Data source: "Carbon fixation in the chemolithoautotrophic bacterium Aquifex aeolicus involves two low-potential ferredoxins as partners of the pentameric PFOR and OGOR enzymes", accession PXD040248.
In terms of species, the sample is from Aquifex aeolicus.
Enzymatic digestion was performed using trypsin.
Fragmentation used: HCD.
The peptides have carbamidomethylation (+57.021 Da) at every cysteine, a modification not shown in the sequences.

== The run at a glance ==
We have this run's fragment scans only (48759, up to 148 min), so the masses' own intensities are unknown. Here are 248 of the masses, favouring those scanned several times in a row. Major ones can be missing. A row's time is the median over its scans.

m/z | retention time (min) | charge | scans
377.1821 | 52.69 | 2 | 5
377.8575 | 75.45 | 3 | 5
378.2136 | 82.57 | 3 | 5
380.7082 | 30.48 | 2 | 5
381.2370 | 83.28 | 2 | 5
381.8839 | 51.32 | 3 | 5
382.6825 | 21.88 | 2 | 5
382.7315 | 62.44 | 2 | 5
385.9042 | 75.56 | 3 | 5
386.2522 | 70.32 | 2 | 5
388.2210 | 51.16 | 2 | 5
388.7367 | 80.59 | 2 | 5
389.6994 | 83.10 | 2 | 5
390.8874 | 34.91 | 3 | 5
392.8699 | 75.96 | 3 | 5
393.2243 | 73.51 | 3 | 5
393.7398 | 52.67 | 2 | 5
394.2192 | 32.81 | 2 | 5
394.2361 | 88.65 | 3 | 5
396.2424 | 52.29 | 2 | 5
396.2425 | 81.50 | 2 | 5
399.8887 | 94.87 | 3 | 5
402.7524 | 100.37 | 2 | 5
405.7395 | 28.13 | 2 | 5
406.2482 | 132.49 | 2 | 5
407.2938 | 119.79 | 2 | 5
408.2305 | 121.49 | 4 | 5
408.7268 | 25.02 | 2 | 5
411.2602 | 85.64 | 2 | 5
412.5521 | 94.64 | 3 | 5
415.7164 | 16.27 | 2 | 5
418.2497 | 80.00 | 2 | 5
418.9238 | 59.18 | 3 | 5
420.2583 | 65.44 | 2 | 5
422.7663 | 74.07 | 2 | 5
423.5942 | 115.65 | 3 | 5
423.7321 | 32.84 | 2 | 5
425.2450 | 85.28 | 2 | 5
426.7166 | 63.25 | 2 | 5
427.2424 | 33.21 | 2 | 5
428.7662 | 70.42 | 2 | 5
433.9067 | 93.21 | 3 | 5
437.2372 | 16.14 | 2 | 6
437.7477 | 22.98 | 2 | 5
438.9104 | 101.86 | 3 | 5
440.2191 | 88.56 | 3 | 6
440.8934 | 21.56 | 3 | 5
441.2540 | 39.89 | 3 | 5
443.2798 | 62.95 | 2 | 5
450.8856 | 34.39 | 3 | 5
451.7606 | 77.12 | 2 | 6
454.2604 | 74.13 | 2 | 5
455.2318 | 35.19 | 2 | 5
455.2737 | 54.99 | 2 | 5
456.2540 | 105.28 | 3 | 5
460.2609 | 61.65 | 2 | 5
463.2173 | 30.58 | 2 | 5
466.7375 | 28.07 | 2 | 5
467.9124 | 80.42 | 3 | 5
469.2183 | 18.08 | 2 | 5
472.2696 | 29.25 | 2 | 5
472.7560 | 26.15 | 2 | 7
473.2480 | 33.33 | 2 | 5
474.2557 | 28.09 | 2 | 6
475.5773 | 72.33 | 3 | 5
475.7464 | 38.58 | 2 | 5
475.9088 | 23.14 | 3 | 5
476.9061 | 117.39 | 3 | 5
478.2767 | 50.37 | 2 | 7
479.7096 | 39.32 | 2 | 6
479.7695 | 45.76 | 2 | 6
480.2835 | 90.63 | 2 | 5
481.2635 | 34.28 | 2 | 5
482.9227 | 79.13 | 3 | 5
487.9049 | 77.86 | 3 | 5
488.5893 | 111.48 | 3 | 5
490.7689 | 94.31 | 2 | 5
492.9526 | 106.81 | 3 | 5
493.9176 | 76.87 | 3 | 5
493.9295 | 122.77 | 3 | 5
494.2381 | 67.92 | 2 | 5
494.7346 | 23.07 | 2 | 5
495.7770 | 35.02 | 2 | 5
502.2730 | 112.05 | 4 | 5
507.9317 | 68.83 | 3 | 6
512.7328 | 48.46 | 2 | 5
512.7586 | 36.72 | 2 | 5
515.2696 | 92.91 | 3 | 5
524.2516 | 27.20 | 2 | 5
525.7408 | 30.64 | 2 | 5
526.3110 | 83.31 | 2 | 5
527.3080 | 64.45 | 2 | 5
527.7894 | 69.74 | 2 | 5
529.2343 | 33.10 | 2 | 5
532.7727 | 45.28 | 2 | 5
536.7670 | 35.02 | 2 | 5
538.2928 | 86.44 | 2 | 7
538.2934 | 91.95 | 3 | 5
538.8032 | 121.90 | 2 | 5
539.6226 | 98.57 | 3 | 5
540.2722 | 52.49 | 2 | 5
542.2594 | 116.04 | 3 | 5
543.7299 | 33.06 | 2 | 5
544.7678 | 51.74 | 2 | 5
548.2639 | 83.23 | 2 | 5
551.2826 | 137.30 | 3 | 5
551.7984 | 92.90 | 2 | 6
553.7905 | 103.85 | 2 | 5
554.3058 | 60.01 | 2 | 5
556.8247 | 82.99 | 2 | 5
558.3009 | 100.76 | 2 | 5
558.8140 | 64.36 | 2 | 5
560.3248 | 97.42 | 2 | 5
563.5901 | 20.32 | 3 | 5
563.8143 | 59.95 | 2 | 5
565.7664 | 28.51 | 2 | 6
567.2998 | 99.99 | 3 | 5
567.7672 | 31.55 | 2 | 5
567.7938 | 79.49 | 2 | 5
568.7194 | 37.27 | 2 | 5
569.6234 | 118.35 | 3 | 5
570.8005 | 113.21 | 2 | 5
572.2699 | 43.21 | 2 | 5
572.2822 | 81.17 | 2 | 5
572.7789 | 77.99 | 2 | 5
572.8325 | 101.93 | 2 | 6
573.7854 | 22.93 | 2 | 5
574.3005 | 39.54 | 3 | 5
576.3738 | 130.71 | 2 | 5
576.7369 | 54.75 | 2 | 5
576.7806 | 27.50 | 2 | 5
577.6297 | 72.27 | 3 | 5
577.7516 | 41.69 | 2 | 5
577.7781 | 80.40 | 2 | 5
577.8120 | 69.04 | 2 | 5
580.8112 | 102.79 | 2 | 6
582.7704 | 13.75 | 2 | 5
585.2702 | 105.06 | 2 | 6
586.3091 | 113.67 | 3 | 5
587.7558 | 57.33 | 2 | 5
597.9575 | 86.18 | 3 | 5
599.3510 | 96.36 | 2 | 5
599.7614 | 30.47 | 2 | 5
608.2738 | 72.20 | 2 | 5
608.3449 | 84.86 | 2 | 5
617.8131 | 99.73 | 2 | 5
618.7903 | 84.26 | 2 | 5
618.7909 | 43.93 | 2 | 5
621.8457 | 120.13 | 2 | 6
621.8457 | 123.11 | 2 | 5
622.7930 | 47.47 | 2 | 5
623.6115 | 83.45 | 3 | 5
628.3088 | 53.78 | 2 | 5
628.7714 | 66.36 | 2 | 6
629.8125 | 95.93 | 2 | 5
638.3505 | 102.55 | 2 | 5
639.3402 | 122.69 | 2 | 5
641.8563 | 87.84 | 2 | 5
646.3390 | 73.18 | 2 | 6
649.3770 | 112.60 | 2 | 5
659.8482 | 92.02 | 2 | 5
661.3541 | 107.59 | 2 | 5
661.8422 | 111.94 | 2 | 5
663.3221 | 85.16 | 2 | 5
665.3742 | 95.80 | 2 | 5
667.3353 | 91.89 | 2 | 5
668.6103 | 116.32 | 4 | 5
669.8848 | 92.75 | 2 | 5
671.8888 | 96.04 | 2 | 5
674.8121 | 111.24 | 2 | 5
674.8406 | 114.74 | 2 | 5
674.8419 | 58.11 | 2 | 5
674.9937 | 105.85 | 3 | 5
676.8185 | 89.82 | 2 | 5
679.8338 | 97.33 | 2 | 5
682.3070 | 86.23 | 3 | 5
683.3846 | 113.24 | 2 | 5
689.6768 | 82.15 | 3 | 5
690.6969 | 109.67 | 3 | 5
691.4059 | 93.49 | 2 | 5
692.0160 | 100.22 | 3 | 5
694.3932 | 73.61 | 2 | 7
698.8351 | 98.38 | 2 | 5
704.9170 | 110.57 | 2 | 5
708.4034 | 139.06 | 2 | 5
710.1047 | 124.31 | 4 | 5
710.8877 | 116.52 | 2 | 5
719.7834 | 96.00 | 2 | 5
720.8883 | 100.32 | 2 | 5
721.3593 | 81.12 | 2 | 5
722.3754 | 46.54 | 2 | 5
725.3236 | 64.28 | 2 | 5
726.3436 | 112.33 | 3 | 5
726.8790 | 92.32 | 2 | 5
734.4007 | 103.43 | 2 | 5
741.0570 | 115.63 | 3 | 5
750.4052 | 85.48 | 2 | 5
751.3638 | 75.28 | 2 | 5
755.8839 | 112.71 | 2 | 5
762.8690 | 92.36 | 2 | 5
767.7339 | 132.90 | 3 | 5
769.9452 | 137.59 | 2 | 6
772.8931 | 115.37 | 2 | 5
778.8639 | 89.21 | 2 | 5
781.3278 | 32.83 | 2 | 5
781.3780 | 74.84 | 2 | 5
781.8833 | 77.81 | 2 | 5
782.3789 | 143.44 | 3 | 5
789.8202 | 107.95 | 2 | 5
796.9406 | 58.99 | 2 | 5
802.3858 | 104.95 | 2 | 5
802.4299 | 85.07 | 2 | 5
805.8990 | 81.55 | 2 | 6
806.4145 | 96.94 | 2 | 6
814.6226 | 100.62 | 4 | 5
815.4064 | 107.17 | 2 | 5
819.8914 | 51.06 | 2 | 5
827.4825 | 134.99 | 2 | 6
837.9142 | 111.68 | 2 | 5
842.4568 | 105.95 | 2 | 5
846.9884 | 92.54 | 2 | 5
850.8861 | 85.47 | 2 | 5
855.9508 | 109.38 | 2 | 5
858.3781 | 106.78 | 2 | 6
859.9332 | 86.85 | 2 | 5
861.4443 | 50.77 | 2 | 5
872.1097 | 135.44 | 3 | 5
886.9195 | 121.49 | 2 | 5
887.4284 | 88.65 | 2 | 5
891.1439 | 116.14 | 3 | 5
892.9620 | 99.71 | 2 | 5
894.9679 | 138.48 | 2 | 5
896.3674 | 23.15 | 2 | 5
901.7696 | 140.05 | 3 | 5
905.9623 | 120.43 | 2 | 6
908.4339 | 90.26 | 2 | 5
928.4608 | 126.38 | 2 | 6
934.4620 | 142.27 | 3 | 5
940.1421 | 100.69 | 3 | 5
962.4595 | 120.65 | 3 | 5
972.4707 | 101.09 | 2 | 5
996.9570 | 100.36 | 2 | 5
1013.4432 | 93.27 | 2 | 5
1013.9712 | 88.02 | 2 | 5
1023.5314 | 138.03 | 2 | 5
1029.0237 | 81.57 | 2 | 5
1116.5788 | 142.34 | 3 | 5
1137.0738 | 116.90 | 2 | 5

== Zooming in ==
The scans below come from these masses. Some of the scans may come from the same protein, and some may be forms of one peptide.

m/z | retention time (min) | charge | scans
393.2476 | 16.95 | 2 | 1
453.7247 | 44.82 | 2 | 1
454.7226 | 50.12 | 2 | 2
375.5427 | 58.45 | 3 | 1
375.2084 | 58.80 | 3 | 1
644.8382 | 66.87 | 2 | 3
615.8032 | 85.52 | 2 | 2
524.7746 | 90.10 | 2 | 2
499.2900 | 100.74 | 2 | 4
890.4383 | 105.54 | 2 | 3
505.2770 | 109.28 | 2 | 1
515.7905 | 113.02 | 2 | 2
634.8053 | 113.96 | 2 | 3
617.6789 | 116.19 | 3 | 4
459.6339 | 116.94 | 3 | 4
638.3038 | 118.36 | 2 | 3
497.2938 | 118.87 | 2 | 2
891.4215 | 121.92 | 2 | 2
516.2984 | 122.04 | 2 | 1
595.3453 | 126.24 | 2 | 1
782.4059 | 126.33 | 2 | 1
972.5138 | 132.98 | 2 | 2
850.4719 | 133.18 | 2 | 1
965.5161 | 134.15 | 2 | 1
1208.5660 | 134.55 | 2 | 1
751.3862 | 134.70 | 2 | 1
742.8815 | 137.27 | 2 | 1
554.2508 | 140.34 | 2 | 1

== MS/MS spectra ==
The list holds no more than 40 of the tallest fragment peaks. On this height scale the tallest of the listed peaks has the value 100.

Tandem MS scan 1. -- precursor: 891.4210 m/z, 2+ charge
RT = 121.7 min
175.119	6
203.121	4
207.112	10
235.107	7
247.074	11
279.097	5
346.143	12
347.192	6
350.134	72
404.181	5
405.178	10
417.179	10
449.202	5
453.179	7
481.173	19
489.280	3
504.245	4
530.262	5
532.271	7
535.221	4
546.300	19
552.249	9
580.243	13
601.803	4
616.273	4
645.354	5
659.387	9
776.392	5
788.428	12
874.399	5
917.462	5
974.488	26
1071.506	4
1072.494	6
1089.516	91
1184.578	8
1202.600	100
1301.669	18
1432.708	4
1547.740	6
Fragment ions: no ion series assigned
Best match: no reliable match

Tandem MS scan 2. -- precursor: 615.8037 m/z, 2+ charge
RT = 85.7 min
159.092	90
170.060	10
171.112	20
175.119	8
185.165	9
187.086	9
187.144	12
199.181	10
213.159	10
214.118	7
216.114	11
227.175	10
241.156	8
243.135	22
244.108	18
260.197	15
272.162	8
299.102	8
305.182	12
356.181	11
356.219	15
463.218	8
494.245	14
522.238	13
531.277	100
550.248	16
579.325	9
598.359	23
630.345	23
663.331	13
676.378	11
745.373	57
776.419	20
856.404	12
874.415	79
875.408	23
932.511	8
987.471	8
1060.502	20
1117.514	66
Fragment ions: y3 +GTK 305.18, y5 +PE 531.28, y6 +V 630.35, y7 +D 745.37, y8 +E 874.42, y9 +W 1060.50, y10 +G 1117.51, b2 +IG 171.11, y8-H2O 856.40, y9-NH3²⁺ 522.24, int GW-CO 216.11, int GW 244.11, W immonium 159.09
Best match: IGWEDVPEGTK (0.99)
From: UPF0098 protein aq_1250 (aq_1250, O67293)

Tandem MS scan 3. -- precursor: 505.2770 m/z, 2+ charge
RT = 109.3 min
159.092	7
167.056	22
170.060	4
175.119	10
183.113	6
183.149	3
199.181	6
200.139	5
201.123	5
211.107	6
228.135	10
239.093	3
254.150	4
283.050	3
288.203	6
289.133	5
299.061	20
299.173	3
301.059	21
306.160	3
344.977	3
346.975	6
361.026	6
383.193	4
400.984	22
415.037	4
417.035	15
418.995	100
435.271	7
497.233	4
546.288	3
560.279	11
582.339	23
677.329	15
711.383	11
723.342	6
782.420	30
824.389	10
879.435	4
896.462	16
Fragment ions: y1 +R 175.12, y2 +I 288.20, y3 +F 435.27, y4 +F 582.34, y5 +E 711.38, y6 +A 782.42, y7 +N 896.46, b2 +LN 228.14, b3 +A 299.17, y7-NH3 879.44, b2-NH3 211.11, a2 200.14
Best match: LNAEFFIR (0.99)
From: Uncharacterized protein aq_2027 (aq_2027, O67821)

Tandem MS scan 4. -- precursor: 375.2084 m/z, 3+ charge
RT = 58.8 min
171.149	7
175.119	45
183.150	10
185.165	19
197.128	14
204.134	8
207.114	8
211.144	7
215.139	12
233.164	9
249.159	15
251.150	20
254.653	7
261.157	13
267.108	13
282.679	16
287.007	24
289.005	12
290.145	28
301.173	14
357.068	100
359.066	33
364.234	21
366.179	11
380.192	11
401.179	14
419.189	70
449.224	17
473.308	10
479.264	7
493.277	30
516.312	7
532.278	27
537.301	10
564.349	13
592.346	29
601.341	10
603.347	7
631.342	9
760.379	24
Fragment ions: y1 +R 175.12, y2 +D 290.15, y3 +E 419.19, y4 +I 532.28, y5 +V 631.34, y6 +E 760.38, y7²⁺ +H 449.22, b3 +LLH 364.23, b4 +E 493.28, b5 +V 592.35, y3-H2O 401.18, a5 564.35, int LH 251.15, int HE 267.11, int HEV 366.18, int LHE 380.19, int LHEV 479.26
Best match: LLHEVIEDR (0.99)
From: Helicase HerA barrel domain-containing protein (aq_1682, O67593)

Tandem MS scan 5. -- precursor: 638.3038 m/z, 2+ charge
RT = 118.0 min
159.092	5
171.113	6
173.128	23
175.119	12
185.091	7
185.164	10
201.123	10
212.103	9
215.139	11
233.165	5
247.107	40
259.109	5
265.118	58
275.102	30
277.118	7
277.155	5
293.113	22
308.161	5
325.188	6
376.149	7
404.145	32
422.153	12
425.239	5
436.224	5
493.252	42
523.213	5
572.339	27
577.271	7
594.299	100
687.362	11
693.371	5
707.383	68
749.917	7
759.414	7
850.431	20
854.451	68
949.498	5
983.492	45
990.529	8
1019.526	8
Fragment ions: y1 +R 175.12, y4 +GNF 493.25, y5 +T 594.30, y6 +L 707.38, y7 +F 854.45, y8 +E 983.49, b2 +EY 293.11, b3 +E 422.15, y5-NH3 577.27, b2-H2O 275.10, b3-H2O 404.15, a2 265.12, int LT 215.14, int EF-H2O 259.11, int EF 277.12
Best match: EYEFLTGNFR (0.99)
From: Helicase HerA barrel domain-containing protein (aq_1682, O67593)

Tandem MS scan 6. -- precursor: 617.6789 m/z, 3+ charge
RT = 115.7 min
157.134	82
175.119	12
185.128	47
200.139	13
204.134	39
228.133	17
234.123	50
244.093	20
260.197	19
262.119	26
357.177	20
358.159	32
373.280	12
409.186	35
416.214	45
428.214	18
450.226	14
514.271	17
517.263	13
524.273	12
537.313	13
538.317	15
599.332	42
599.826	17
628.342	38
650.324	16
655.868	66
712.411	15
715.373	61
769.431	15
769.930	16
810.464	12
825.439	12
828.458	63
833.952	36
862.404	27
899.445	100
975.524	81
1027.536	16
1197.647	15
Fragment ions: y2 +GK 204.13, y4 +PD 416.21, y5 +T 517.26, y9 899.45, y9²⁺ 450.23, y10 +K 1027.54, y10²⁺ 514.27, y12 +GI 1197.65, y12²⁺ 599.33, y13²⁺ +L 655.87, y14²⁺ +I 712.41, y15²⁺ +N 769.43, y16²⁺ +E 833.95, b2 +AL 185.13, b4 +EN 428.21, y16-NH3²⁺ 825.44, b5-NH3 524.27, a2 157.13, int NI-CO 200.14, int NI 228.13, int EN 244.09, int LEN 357.18, y15²⁺ 13C 769.93
Best match: ALENILGIKPGEVTPDGK (0.99)
From: NADH-quinone oxidoreductase subunit E (nuoE, O66842)

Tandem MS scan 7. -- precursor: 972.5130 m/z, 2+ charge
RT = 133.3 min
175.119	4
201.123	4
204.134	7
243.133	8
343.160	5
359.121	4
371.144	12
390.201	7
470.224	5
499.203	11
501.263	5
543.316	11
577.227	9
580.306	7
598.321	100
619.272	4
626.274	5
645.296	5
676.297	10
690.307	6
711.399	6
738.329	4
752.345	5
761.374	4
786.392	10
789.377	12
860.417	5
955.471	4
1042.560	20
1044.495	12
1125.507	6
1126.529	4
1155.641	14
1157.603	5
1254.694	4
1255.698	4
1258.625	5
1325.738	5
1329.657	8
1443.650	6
Fragment ions: y4 501.26, y5 +P 598.32, y6 +I 711.40, y9 +APY 1042.56, y10 +I 1155.64, y11 +V 1254.69, y12 +A 1325.74, b4 343.16, b6 +EF 619.27, b7 +A 690.31, b8 +V 789.38, y5-H2O 580.31, b10-H2O 955.47, int GGDE 359.12, y11 13C 1255.70
Best match: IGGDEFAVIAPYIPPQEK (0.90)
From: Uncharacterized protein aq_2027 (aq_2027, O67821)

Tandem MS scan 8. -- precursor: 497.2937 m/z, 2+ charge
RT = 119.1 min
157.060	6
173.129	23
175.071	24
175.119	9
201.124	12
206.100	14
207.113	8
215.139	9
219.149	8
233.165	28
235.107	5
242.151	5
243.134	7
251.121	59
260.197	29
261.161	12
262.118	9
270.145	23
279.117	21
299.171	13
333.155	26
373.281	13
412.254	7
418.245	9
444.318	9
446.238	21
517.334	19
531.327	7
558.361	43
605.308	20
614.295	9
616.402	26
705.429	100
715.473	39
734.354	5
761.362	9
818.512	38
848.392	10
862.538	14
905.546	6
Fragment ions: y2 +LK 260.20, y3 +I 373.28, y5 +GS 517.33, y6 +V 616.40, y7 +V 715.47, y8 +F 862.54, b2 +MF 279.12, a2 251.12
Best match: MFVVGSILK (0.98)
From: Helicase HerA barrel domain-containing protein (aq_1682, O67593)
Apparently also in the isolation window: SSLFNALLK/2 at m/z 496.79, with b2 175.07, y4 444.32, y5 558.36, y6 705.43, y7 818.51, y8 905.55

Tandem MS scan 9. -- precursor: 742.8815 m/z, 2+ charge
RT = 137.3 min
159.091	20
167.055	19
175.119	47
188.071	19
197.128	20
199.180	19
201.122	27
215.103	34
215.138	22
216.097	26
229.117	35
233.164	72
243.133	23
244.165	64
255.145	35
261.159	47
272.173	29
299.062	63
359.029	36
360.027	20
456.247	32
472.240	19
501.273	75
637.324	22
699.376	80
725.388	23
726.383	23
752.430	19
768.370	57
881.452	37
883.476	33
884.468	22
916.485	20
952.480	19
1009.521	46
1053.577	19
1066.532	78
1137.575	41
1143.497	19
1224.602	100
Fragment ions: y1 +R 175.12, y5 637.32, y6 +M 768.37, y7 +I 881.45, y8 +A 952.48, y9 +G 1009.52, y10 +G 1066.53, y11 +A 1137.58, y12 +S 1224.60, b2 +LF 261.16, b8-H2O 699.38, a2 233.16, int EV-CO 201.12, int SAG 216.10, int EV 229.12
Best match: LFSAGGAIMEVFSR (0.99)
From: UPF0098 protein aq_1250 (aq_1250, O67293)

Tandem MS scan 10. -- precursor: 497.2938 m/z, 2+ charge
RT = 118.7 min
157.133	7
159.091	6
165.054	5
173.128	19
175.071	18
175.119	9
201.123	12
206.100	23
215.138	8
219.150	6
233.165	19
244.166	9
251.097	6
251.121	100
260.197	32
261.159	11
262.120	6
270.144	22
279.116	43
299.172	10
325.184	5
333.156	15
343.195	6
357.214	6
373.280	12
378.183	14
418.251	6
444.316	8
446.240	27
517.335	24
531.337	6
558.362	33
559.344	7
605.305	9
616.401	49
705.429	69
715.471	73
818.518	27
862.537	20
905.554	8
The same precursor as scan 8 and at about the same time. Recurring here: scan 8's b2, y2, y3, y5, y6, y7 and y8.
Fragment ions: y2 +LK 260.20, y3 +I 373.28, y5 +GS 517.34, y6 +V 616.40, y7 +V 715.47, y8 +F 862.54, b2 +MF 279.12, b3 +V 378.18, a2 251.12, int SI-CO 173.13, int SI 201.12, int VVGS 343.20, int VGSI 357.21
Best match: MFVVGSILK (0.99)
From: Helicase HerA barrel domain-containing protein (aq_1682, O67593)

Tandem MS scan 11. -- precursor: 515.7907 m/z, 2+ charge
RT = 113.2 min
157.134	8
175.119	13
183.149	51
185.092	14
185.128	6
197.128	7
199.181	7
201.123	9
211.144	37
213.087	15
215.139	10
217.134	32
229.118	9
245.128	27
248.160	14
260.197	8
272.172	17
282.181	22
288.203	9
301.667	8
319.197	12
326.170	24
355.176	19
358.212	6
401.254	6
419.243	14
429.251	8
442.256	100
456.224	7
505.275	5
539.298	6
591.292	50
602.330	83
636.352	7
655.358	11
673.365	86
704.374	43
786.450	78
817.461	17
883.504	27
Fragment ions: y2 +TK 248.16, y3 +A 319.20, y4 +W 505.28, y5 +P 602.33, y5²⁺ 301.67, y6 +A 673.37, y7 +L 786.45, y8 +P 883.50, y8²⁺ 442.26, b2 +FP 245.13, b3 +L 358.21, b4 +A 429.25, y6-H2O 655.36, a2 217.13, a4 401.25, int LA-CO 157.13, int PL-CO 183.15, int LA 185.13, int PL 211.14, int PLA 282.18, int APW 355.18, int PWAT 456.22, int PLAPWA 636.35
Best match: FPLAPWATK (0.99)
From: Helicase HerA barrel domain-containing protein (aq_1682, O67593)

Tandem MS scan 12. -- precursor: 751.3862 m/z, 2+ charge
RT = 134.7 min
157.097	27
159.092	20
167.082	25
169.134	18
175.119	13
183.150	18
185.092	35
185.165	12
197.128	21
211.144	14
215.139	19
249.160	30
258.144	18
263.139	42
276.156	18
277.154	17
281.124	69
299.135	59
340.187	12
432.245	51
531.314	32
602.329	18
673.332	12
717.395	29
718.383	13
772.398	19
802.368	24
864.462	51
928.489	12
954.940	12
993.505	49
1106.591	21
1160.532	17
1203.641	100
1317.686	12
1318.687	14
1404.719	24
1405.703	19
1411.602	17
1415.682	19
Fragment ions: y2 +EK 276.16, y4 +GV 432.25, y5 +V 531.31, y6 +W 717.40, y7 +F 864.46, y8 +E 993.51, y9 +L 1106.59, y10 +P 1203.64, y10²⁺ 602.33, y11 +N 1317.69, y12 +S 1404.72, b2 +PS 185.09, b3 +N 299.14, y2-H2O 258.14, b2-H2O 167.08, b3-H2O 281.12, a2 157.10, int PL-CO 183.15, int PL 211.14, int PLE 340.19, int PLEFW 673.33, W immonium 159.09, y11 13C 1318.69
Best match: PSNPLEFWVGVEK (0.99)
From: Helicase HerA barrel domain-containing protein (aq_1682, O67593)

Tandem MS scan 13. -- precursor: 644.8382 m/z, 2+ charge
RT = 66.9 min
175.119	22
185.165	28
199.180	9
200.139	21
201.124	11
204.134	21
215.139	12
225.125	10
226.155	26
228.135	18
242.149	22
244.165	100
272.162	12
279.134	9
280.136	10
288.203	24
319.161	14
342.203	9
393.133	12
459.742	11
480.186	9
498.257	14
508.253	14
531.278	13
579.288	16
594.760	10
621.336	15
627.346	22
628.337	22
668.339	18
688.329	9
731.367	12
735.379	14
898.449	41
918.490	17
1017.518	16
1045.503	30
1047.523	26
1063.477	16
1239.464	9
Fragment ions: y2 +PK 244.17, y5 +NYF 668.34, y7 +HI 918.49, y7²⁺ 459.74, y8 +E 1047.52, b2 +LQ 242.15, b4 +EH 508.25, b5 +I 621.34, b6 +N 735.38, b7 +Y 898.45, b8 +F 1045.50, y2-H2O 226.16, y9-H2O²⁺ 579.29, b2-NH3 225.13, a8 1017.52, int IN-CO 200.14, int IN 228.14
Best match: LQEHINYFPK (0.99)
From: NADH-quinone oxidoreductase subunit E (nuoE, O66842)

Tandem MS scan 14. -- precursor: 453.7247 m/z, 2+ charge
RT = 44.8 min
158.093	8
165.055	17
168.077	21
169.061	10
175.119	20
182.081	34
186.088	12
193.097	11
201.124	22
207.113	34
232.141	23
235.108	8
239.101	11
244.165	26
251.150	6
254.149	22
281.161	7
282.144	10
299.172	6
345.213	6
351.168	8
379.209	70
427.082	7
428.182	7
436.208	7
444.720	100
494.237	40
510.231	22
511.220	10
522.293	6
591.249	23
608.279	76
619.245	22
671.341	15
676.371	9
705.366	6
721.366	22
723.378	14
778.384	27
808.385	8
Fragment ions: y1 +R 175.12, y2 +G 232.14, y3 +F 379.21, y4 +D 494.24, y5 +N 608.28, y6 +I 721.37, y7 +G 778.38, b2 +QG 186.09, b3 +I 299.17, y5-NH3 591.25, b2-H2O 168.08, b2-NH3 169.06, b3-H2O 281.16, b3-NH3 282.14, b5-H2O 510.23, b5-NH3 511.22, a2 158.09, precursor-H2O²⁺ 444.72
Best match: QGINDFGR (0.99)
From: UPF0098 protein aq_1250 (aq_1250, O67293)

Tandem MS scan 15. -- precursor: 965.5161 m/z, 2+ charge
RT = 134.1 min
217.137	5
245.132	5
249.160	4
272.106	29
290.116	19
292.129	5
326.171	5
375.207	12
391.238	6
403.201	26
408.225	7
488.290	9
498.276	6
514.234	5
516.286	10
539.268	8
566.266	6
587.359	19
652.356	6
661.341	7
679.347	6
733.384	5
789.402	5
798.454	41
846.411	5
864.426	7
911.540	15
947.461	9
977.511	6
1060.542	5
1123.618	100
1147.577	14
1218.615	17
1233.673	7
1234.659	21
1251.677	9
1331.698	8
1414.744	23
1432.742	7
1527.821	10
Fragment ions: y3 +MIK 391.24, y5 +PV 587.36, y7 +PN 798.45, y8 +I 911.54, y10 +PD 1123.62, y11 +Q 1251.68, y12 +Y 1414.74, y13 +L 1527.82, b3 +GTM 290.12, b4 +I 403.20, b5 +L 516.29, b6 +Y 679.35, y11-H2O 1233.67, y11-NH3 1234.66, b3-H2O 272.11, b5-H2O 498.28, b6-H2O 661.34, b7-H2O 789.40, a4 375.21, a5 488.29, int MI-CO 217.14, int MI 245.13, int YQ 292.13, int PDI 326.17, int PNPV 408.23, int PNPVM 539.27
Best match: GTMILYQPDIPNPVMIK (0.99)
From: Helicase HerA barrel domain-containing protein (aq_1682, O67593)

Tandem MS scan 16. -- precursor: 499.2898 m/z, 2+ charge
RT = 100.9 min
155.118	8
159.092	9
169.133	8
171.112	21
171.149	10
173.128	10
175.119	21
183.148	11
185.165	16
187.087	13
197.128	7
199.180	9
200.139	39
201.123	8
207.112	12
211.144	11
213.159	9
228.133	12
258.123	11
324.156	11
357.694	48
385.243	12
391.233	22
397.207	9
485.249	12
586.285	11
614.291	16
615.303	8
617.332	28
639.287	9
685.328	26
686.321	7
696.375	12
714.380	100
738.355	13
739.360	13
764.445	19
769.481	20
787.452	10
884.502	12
Fragment ions: y3 +PFK 391.23, y5 +PE 617.33, y6 +P 714.38, y6²⁺ 357.69, b2 +LG 171.11, y6-H2O 696.38, int PPE 324.16
Best match: LGLPPEPFK (0.99)
From: Helicase HerA barrel domain-containing protein (aq_1682, O67593)

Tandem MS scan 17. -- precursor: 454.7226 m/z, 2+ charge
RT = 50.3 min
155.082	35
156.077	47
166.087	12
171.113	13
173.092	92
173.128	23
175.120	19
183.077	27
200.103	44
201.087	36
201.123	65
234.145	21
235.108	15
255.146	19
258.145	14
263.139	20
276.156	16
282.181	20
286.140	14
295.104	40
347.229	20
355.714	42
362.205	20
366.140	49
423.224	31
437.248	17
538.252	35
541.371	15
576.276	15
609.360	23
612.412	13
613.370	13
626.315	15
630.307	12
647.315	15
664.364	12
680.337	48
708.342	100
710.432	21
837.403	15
Fragment ions: y2 +EK 276.16, y3 +F 423.22, y4 +D 538.25, y7 +EGI 837.40, b2 +AE 201.09, y2-H2O 258.15, b2-H2O 183.08, a2 173.09, int GID 286.14
Best match: AEGIDFEK (0.99)
From: Helicase HerA barrel domain-containing protein (aq_1682, O67593)

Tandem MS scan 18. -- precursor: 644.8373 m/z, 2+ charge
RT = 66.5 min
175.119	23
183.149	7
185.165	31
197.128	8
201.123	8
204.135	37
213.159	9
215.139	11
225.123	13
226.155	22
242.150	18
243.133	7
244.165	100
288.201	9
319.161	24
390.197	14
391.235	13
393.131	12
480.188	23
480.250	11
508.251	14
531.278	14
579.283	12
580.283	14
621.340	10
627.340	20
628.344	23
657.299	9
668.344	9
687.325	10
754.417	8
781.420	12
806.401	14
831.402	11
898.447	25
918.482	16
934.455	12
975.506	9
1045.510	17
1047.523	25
The same precursor as scan 13 and at about the same time. The peaks in common include scan 13's b4, b5, b7, b8, y2, y5, y7 and y8.
Fragment ions: y2 +PK 244.17, y3 +F 391.24, y5 +NY 668.34, y6 +I 781.42, y7 +H 918.48, y8 +E 1047.52, b2 +LQ 242.15, b4 +EH 508.25, b5 +I 621.34, b7 +NY 898.45, b8 +F 1045.51, y2-H2O 226.16, y9-H2O²⁺ 579.28, b2-NH3 225.12
Best match: LQEHINYFPK (0.99)
From: NADH-quinone oxidoreductase subunit E (nuoE, O66842)

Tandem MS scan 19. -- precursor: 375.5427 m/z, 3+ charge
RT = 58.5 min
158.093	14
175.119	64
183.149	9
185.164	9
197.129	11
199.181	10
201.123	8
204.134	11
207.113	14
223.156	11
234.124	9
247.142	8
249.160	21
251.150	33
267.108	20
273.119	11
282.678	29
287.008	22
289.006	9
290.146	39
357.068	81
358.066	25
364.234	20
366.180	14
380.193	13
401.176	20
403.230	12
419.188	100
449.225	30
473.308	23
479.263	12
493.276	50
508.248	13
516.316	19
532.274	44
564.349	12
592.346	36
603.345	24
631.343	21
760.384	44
Fragment ions: y1 +R 175.12, y2 +D 290.15, y3 +E 419.19, y4 +I 532.27, y5 +V 631.34, y6 +E 760.38, y7²⁺ +H 449.23, b3 +LLH 364.23, b4 +E 493.28, b4²⁺ 247.14, b5 +V 592.35, y1-NH3 158.09, y2-NH3 273.12, y3-H2O 401.18, a2 199.18, a5 564.35, int LH-CO 223.16, int LH 251.15, int HE 267.11, int HEV 366.18, int LHE 380.19, int LHEV 479.26
Best match: LLHEVIEDR as its M+1 isotope (0.99)
From: Helicase HerA barrel domain-containing protein (aq_1682, O67593)

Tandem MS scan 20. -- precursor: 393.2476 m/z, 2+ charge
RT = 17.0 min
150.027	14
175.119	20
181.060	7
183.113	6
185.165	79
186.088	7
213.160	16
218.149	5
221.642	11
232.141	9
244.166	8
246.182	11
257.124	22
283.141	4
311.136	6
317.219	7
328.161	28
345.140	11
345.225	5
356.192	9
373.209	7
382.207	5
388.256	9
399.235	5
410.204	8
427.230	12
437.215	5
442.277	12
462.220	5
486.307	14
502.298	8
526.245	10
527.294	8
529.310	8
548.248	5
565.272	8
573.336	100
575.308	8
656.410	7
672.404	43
Fragment ions: y2 +VK 246.18, y3 +A 317.22, y4 +A 388.26, y5 +N 502.30, y6 +A 573.34, y7 +V 672.40, b2 +IV 213.16, a2 185.17, int AN 186.09, int ANA 257.12, int ANAA 328.16, int VANA 356.19
Best match: IVANAAVK (0.99)
From: Helicase HerA barrel domain-containing protein (aq_1682, O67593)

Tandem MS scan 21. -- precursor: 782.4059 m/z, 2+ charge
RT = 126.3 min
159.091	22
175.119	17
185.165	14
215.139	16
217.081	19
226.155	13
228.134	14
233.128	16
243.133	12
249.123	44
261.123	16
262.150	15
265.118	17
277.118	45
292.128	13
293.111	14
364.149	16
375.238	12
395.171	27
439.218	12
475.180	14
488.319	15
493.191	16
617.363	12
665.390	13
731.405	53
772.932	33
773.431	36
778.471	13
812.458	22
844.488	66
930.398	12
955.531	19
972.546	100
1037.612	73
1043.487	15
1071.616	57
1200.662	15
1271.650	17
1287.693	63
Fragment ions: y1 +R 175.12, y2 +S 262.15, y3 +L 375.24, y4 +I 488.32, y5 +E 617.36, y6 +N 731.41, y7 +L 844.49, y8 +Q 972.55, y9 +V 1071.62, y10 +E 1200.66, y11 +S 1287.69, b2 +FE 277.12, b3 +S 364.15, b4 +E 493.19, y8-NH3 955.53, b4-H2O 475.18, a2 249.12, int EI-CO 215.14, int ES 217.08, int VQ 228.13, int EI 243.13
Best match: FESEVQLNEILSR (0.99)
From: NADH-quinone oxidoreductase subunit E (nuoE, O66842)

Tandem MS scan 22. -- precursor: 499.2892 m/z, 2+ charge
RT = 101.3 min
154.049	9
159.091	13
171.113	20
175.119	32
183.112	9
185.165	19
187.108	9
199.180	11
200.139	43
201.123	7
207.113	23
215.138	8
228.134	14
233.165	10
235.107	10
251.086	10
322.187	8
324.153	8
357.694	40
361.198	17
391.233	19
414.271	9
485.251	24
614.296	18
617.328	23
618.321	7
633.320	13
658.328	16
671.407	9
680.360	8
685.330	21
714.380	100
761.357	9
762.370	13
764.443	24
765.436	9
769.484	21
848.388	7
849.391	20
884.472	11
The same precursor as scan 16 and at about the same time. Recurring here: scan 16's b2, y3, y5, y6 and y6²⁺.
Fragment ions: y3 +PFK 391.23, y5 +PE 617.33, y6 +P 714.38, y6²⁺ 357.69, b2 +LG 171.11, int PPE 324.15
Best match: LGLPPEPFK (0.99)
From: Helicase HerA barrel domain-containing protein (aq_1682, O67593)

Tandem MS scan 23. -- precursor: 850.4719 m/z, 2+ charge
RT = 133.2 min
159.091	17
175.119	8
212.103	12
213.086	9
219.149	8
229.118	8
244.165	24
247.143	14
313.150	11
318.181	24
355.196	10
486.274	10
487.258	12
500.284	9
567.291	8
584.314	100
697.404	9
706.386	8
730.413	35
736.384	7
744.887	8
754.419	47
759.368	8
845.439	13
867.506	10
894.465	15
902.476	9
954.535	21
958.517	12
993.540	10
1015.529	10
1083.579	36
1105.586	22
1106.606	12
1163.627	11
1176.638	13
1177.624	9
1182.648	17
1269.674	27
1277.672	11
Fragment ions: y1 +R 175.12, y5 487.26, y6 +P 584.31, y7 +L 697.40, y8 +G 754.42, y9 +L 867.51, y10 +S 954.54, y11 +E 1083.58, y12 +V 1182.65, y13 +S 1269.67, b2 +VF 247.14, b3 +A 318.18, y6-NH3 567.29, b5-H2O 500.28, a2 219.15, int VE 229.12, int PGAS 313.15
Best match: VFALSVESLGLPPGASR (0.99)
From: UPF0098 protein aq_1250 (aq_1250, O67293)

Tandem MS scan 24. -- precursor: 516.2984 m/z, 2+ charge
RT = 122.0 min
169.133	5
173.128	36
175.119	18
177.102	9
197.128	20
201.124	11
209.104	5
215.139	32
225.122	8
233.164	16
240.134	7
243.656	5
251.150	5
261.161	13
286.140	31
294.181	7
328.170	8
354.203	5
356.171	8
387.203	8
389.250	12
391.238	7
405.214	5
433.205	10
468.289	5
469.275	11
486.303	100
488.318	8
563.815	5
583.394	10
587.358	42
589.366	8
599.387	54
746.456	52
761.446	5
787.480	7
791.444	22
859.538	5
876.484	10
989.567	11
Fragment ions: y1 +R 175.12, y3 +TL 389.25, y4 +P 486.30, y4²⁺ 243.66, y5 +L 599.39, y6 +F 746.46, y7 +L 859.54, b3 +GDL 286.14, b4 +F 433.21, y4-H2O 468.29, y4-NH3 469.28, a4 405.21, int TL-H2O 197.13, int TL 215.14, int LF-CO 233.16, int LF 261.16
Best match: GDLFLPTLR (0.99)
From: Uncharacterized protein aq_2027 (aq_2027, O67821)

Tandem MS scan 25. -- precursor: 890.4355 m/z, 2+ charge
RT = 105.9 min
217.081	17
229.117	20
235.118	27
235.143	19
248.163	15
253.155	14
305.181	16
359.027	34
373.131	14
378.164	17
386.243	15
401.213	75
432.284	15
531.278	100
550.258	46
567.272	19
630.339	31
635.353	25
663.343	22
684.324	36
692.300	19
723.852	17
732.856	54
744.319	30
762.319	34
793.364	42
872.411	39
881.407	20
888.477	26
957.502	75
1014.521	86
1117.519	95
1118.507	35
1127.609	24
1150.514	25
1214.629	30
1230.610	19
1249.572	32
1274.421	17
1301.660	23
Compared with scan 2, this peptide measures about 549.26 Da heavier. Shared peaks include that scan's y3, y5, y6 and y10.
Fragment ions: y2 +TK 248.16, y3 +G 305.18, y5 +PE 531.28, y6 +V 630.34, y10 1117.52, y11 +I 1230.61, y12²⁺ +H 684.32, y13²⁺ +P 732.86, b2 +DI 229.12, b5 +SPH 550.26, b6 +I 663.34, b10 1150.51, b11 +V 1249.57, y13-H2O²⁺ 723.85, a6 635.35, int PH 235.12
Best match: DISPHIGWEDVPEGTK (0.90)
From: UPF0098 protein aq_1250 (aq_1250, O67293)

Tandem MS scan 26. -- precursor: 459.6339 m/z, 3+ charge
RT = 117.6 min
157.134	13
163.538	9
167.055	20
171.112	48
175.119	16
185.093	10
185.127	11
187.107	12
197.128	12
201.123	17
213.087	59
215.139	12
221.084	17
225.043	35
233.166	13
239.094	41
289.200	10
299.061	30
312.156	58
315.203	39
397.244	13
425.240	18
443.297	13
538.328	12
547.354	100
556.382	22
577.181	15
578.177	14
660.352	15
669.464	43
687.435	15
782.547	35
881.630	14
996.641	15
Fragment ions: y3 +PAK 315.20, y4 +K 443.30, y5 +L 556.38, y6 +L 669.46, y7 +I 782.55, y8 +V 881.63, y9 +D 996.64, y10²⁺ +P 547.35, b2 +VA 171.11, y2-NH3 201.12, int AI-CO 157.13, int PD-CO 185.09, int AI 185.13, int PD 213.09, int PDV 312.16, int IPDV 425.24
Best match: VAIPDVILLKPAK (0.99)
From: Uncharacterized protein aq_2027 (aq_2027, O67821)

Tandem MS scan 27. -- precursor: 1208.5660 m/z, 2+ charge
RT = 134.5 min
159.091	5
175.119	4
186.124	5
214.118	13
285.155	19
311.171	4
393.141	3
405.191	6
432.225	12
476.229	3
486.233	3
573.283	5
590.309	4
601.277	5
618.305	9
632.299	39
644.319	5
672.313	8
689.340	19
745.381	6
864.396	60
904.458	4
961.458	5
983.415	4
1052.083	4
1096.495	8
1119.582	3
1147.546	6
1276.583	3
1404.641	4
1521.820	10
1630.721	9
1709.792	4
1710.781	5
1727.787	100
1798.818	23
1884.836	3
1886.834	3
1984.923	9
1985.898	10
Fragment ions: y1 +R 175.12, y6 632.30, y7 +I 745.38, y9 +SE 961.46, y10 +W 1147.55, y11 +E 1276.58, y12 +Q 1404.64, y14 +PE 1630.72, y15 +P 1727.79, y15²⁺ 864.40, y16 +A 1798.82, b2 +NV 214.12, b3 +A 285.16, b4 +F 432.23, b5 +W 618.31, b6 +A 689.34, y15-H2O 1709.79, b5-NH3 601.28, b6-NH3 672.31, a2 186.12, a5 590.31, int AFW 405.19, int AFWA 476.23, W immonium 159.09, y15-H2O 13C 1710.78
Best match: NVAFWAPPEQEWSEIPSSGER (0.99)
From: Helicase HerA barrel domain-containing protein (aq_1682, O67593)

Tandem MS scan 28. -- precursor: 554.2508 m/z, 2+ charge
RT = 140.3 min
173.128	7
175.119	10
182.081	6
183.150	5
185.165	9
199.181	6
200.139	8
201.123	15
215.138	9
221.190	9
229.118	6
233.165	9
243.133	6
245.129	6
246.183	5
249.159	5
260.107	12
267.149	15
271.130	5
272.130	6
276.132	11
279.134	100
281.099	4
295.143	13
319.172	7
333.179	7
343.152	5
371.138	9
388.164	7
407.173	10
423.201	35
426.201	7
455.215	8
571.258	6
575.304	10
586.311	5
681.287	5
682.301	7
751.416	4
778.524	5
Fragment ions: y1 +Y 182.08, y2 +P 279.13, y3 +F 426.20, b2 +FF 295.14, b3 +Q 423.20, b5 +MQ 682.30, a2 267.15, int FP 245.13, int QM 260.11, int FQ 276.13, int QMQ 388.16, int FQM 407.17
Best match: FFQMQFPY (0.98)
From: Uncharacterized protein aq_2027 (aq_2027, O67821)

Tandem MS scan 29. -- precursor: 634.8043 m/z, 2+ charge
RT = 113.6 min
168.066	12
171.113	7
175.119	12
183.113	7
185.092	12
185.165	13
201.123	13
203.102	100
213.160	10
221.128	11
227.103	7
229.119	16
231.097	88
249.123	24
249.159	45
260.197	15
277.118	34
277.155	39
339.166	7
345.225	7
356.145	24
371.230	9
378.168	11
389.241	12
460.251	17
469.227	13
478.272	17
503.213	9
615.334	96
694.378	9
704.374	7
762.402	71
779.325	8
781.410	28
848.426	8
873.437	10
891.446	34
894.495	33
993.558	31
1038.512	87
Fragment ions: y2 +LK 260.20, y3 +E 389.24, y5 +PE 615.33, y6 +F 762.40, y7 +E 891.45, y8 +F 1038.51, b2 +TE 231.10, b3 +F 378.17, y3-H2O 371.23, y7-H2O 873.44, a2 203.10, int PE 227.10, int EF-CO 249.12, int EF 277.12, int PEE 356.15, int PEEL 469.23, int EFPE 503.21
Best match: TEFEFPEELK (0.99)
From: NADH-quinone oxidoreductase subunit E (nuoE, O66842)
Apparently also in the isolation window: YLVLSYGEVVK/2 at m/z 635.36, with b2 277.16, y6 694.38, y7 781.41, y8 894.50, y9 993.56

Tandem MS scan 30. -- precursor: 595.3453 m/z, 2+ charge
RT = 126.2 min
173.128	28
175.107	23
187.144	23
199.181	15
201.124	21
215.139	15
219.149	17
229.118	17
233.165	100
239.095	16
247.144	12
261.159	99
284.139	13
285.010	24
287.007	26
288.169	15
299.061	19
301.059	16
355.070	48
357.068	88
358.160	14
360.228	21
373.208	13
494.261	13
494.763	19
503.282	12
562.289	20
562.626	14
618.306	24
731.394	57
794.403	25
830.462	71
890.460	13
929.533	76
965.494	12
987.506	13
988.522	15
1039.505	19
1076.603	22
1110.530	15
Fragment ions: y4 503.28, y5 +D 618.31, y6 +L 731.39, y7 +V 830.46, y9 +FV 1076.60, b2 +IF 261.16, b3 +V 360.23, b8 929.53, a2 233.17, int LD-CO 201.12, int FV-CO 219.15, int LD 229.12, int FV 247.14, int LDE 358.16
Best match: IFVVLDELNK (0.99)
From: Helicase HerA barrel domain-containing protein (aq_1682, O67593)

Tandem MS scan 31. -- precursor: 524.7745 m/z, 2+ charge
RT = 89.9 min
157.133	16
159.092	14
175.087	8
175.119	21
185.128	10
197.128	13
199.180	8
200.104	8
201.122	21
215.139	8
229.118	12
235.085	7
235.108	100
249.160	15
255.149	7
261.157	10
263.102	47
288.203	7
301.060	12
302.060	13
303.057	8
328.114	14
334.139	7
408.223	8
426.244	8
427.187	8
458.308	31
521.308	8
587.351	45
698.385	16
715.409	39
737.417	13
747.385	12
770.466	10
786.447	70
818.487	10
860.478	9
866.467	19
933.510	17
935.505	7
Fragment ions: y1 +R 175.12, y2 +L 288.20, y4 +GL 458.31, y5 +E 587.35, y6 +Q 715.41, y7 +A 786.45, y8 +F 933.51, b2 +DF 263.10, b3 +A 334.14, y6-NH3 698.39, a2 235.11, int AQ 200.10
Best match: DFAQEGLLR (0.99)
From: Helicase HerA barrel domain-containing protein (aq_1682, O67593)

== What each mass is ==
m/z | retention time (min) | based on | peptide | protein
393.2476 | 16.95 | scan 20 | IVANAAVK | Helicase HerA barrel domain-containing protein (O67593)
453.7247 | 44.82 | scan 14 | QGINDFGR | aq_1250
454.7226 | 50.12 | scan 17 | AEGIDFEK | Helicase HerA barrel domain-containing protein (O67593)
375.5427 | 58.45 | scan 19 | LLHEVIEDR as its M+1 isotope | Helicase HerA barrel domain-containing protein (O67593)
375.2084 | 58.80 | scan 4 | LLHEVIEDR | Helicase HerA barrel domain-containing protein (O67593)
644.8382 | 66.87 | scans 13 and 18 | LQEHINYFPK | nuoE
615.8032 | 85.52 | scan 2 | IGWEDVPEGTK | aq_1250
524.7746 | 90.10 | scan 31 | DFAQEGLLR | Helicase HerA barrel domain-containing protein (O67593)
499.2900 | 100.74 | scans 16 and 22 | LGLPPEPFK | Helicase HerA barrel domain-containing protein (O67593)
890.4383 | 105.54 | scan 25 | DISPHIGWEDVPEGTK | aq_1250
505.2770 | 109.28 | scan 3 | LNAEFFIR | aq_2027
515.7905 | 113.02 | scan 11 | FPLAPWATK | Helicase HerA barrel domain-containing protein (O67593)
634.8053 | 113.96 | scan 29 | TEFEFPEELK | nuoE
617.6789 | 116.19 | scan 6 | ALENILGIKPGEVTPDGK | nuoE
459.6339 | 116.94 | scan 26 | VAIPDVILLKPAK | aq_2027
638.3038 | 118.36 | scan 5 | EYEFLTGNFR | Helicase HerA barrel domain-containing protein (O67593)
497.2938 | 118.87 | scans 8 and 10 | MFVVGSILK | Helicase HerA barrel domain-containing protein (O67593)
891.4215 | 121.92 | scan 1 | no label | -
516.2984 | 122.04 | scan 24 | GDLFLPTLR | aq_2027
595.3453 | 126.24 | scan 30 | IFVVLDELNK | Helicase HerA barrel domain-containing protein (O67593)
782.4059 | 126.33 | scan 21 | FESEVQLNEILSR | nuoE
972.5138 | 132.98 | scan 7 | IGGDEFAVIAPYIPPQEK | aq_2027
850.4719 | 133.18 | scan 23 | VFALSVESLGLPPGASR | aq_1250
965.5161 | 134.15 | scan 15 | GTMILYQPDIPNPVMIK | Helicase HerA barrel domain-containing protein (O67593)
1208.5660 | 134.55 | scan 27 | NVAFWAPPEQEWSEIPSSGER | Helicase HerA barrel domain-containing protein (O67593)
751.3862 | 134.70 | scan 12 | PSNPLEFWVGVEK | Helicase HerA barrel domain-containing protein (O67593)
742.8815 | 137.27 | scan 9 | LFSAGGAIMEVFSR | aq_1250
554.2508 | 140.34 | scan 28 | FFQMQFPY | aq_2027

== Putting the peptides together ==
- Scans 2, 9, 14, 23 and 25: 5 peptides of UPF0098 protein aq_1250 (aq_1250, O67293). These scans cover residues 11-24, 42-57, 103-110 and 131-147 of its 171 residues.
- Scans 3, 7, 24, 26 and 28: 5 peptides of Uncharacterized protein aq_2027 (aq_2027, O67821). These scans cover residues 3-10, 59-71, 216-224, 299-316 and 333-340 of its 364 residues.
- Scans 4, 5, 8, 10, 11, 12, 15, 16, 17, 19, 20, 22, 27, 30 and 31: 12 peptides of Helicase HerA barrel domain-containing protein (aq_1682, O67593). These scans cover residues 11-23, 108-115, 217-246, 259-267, 320-328, 396-404, 420-429, 471-478, 492-501 and 510-535 of its 552 residues.
- Scans 6, 13, 18, 21 and 29: 4 peptides of NADH-quinone oxidoreductase subunit E (nuoE, O66842). These scans cover residues 4-13, 16-25, 102-119 and 146-158 of its 160 residues.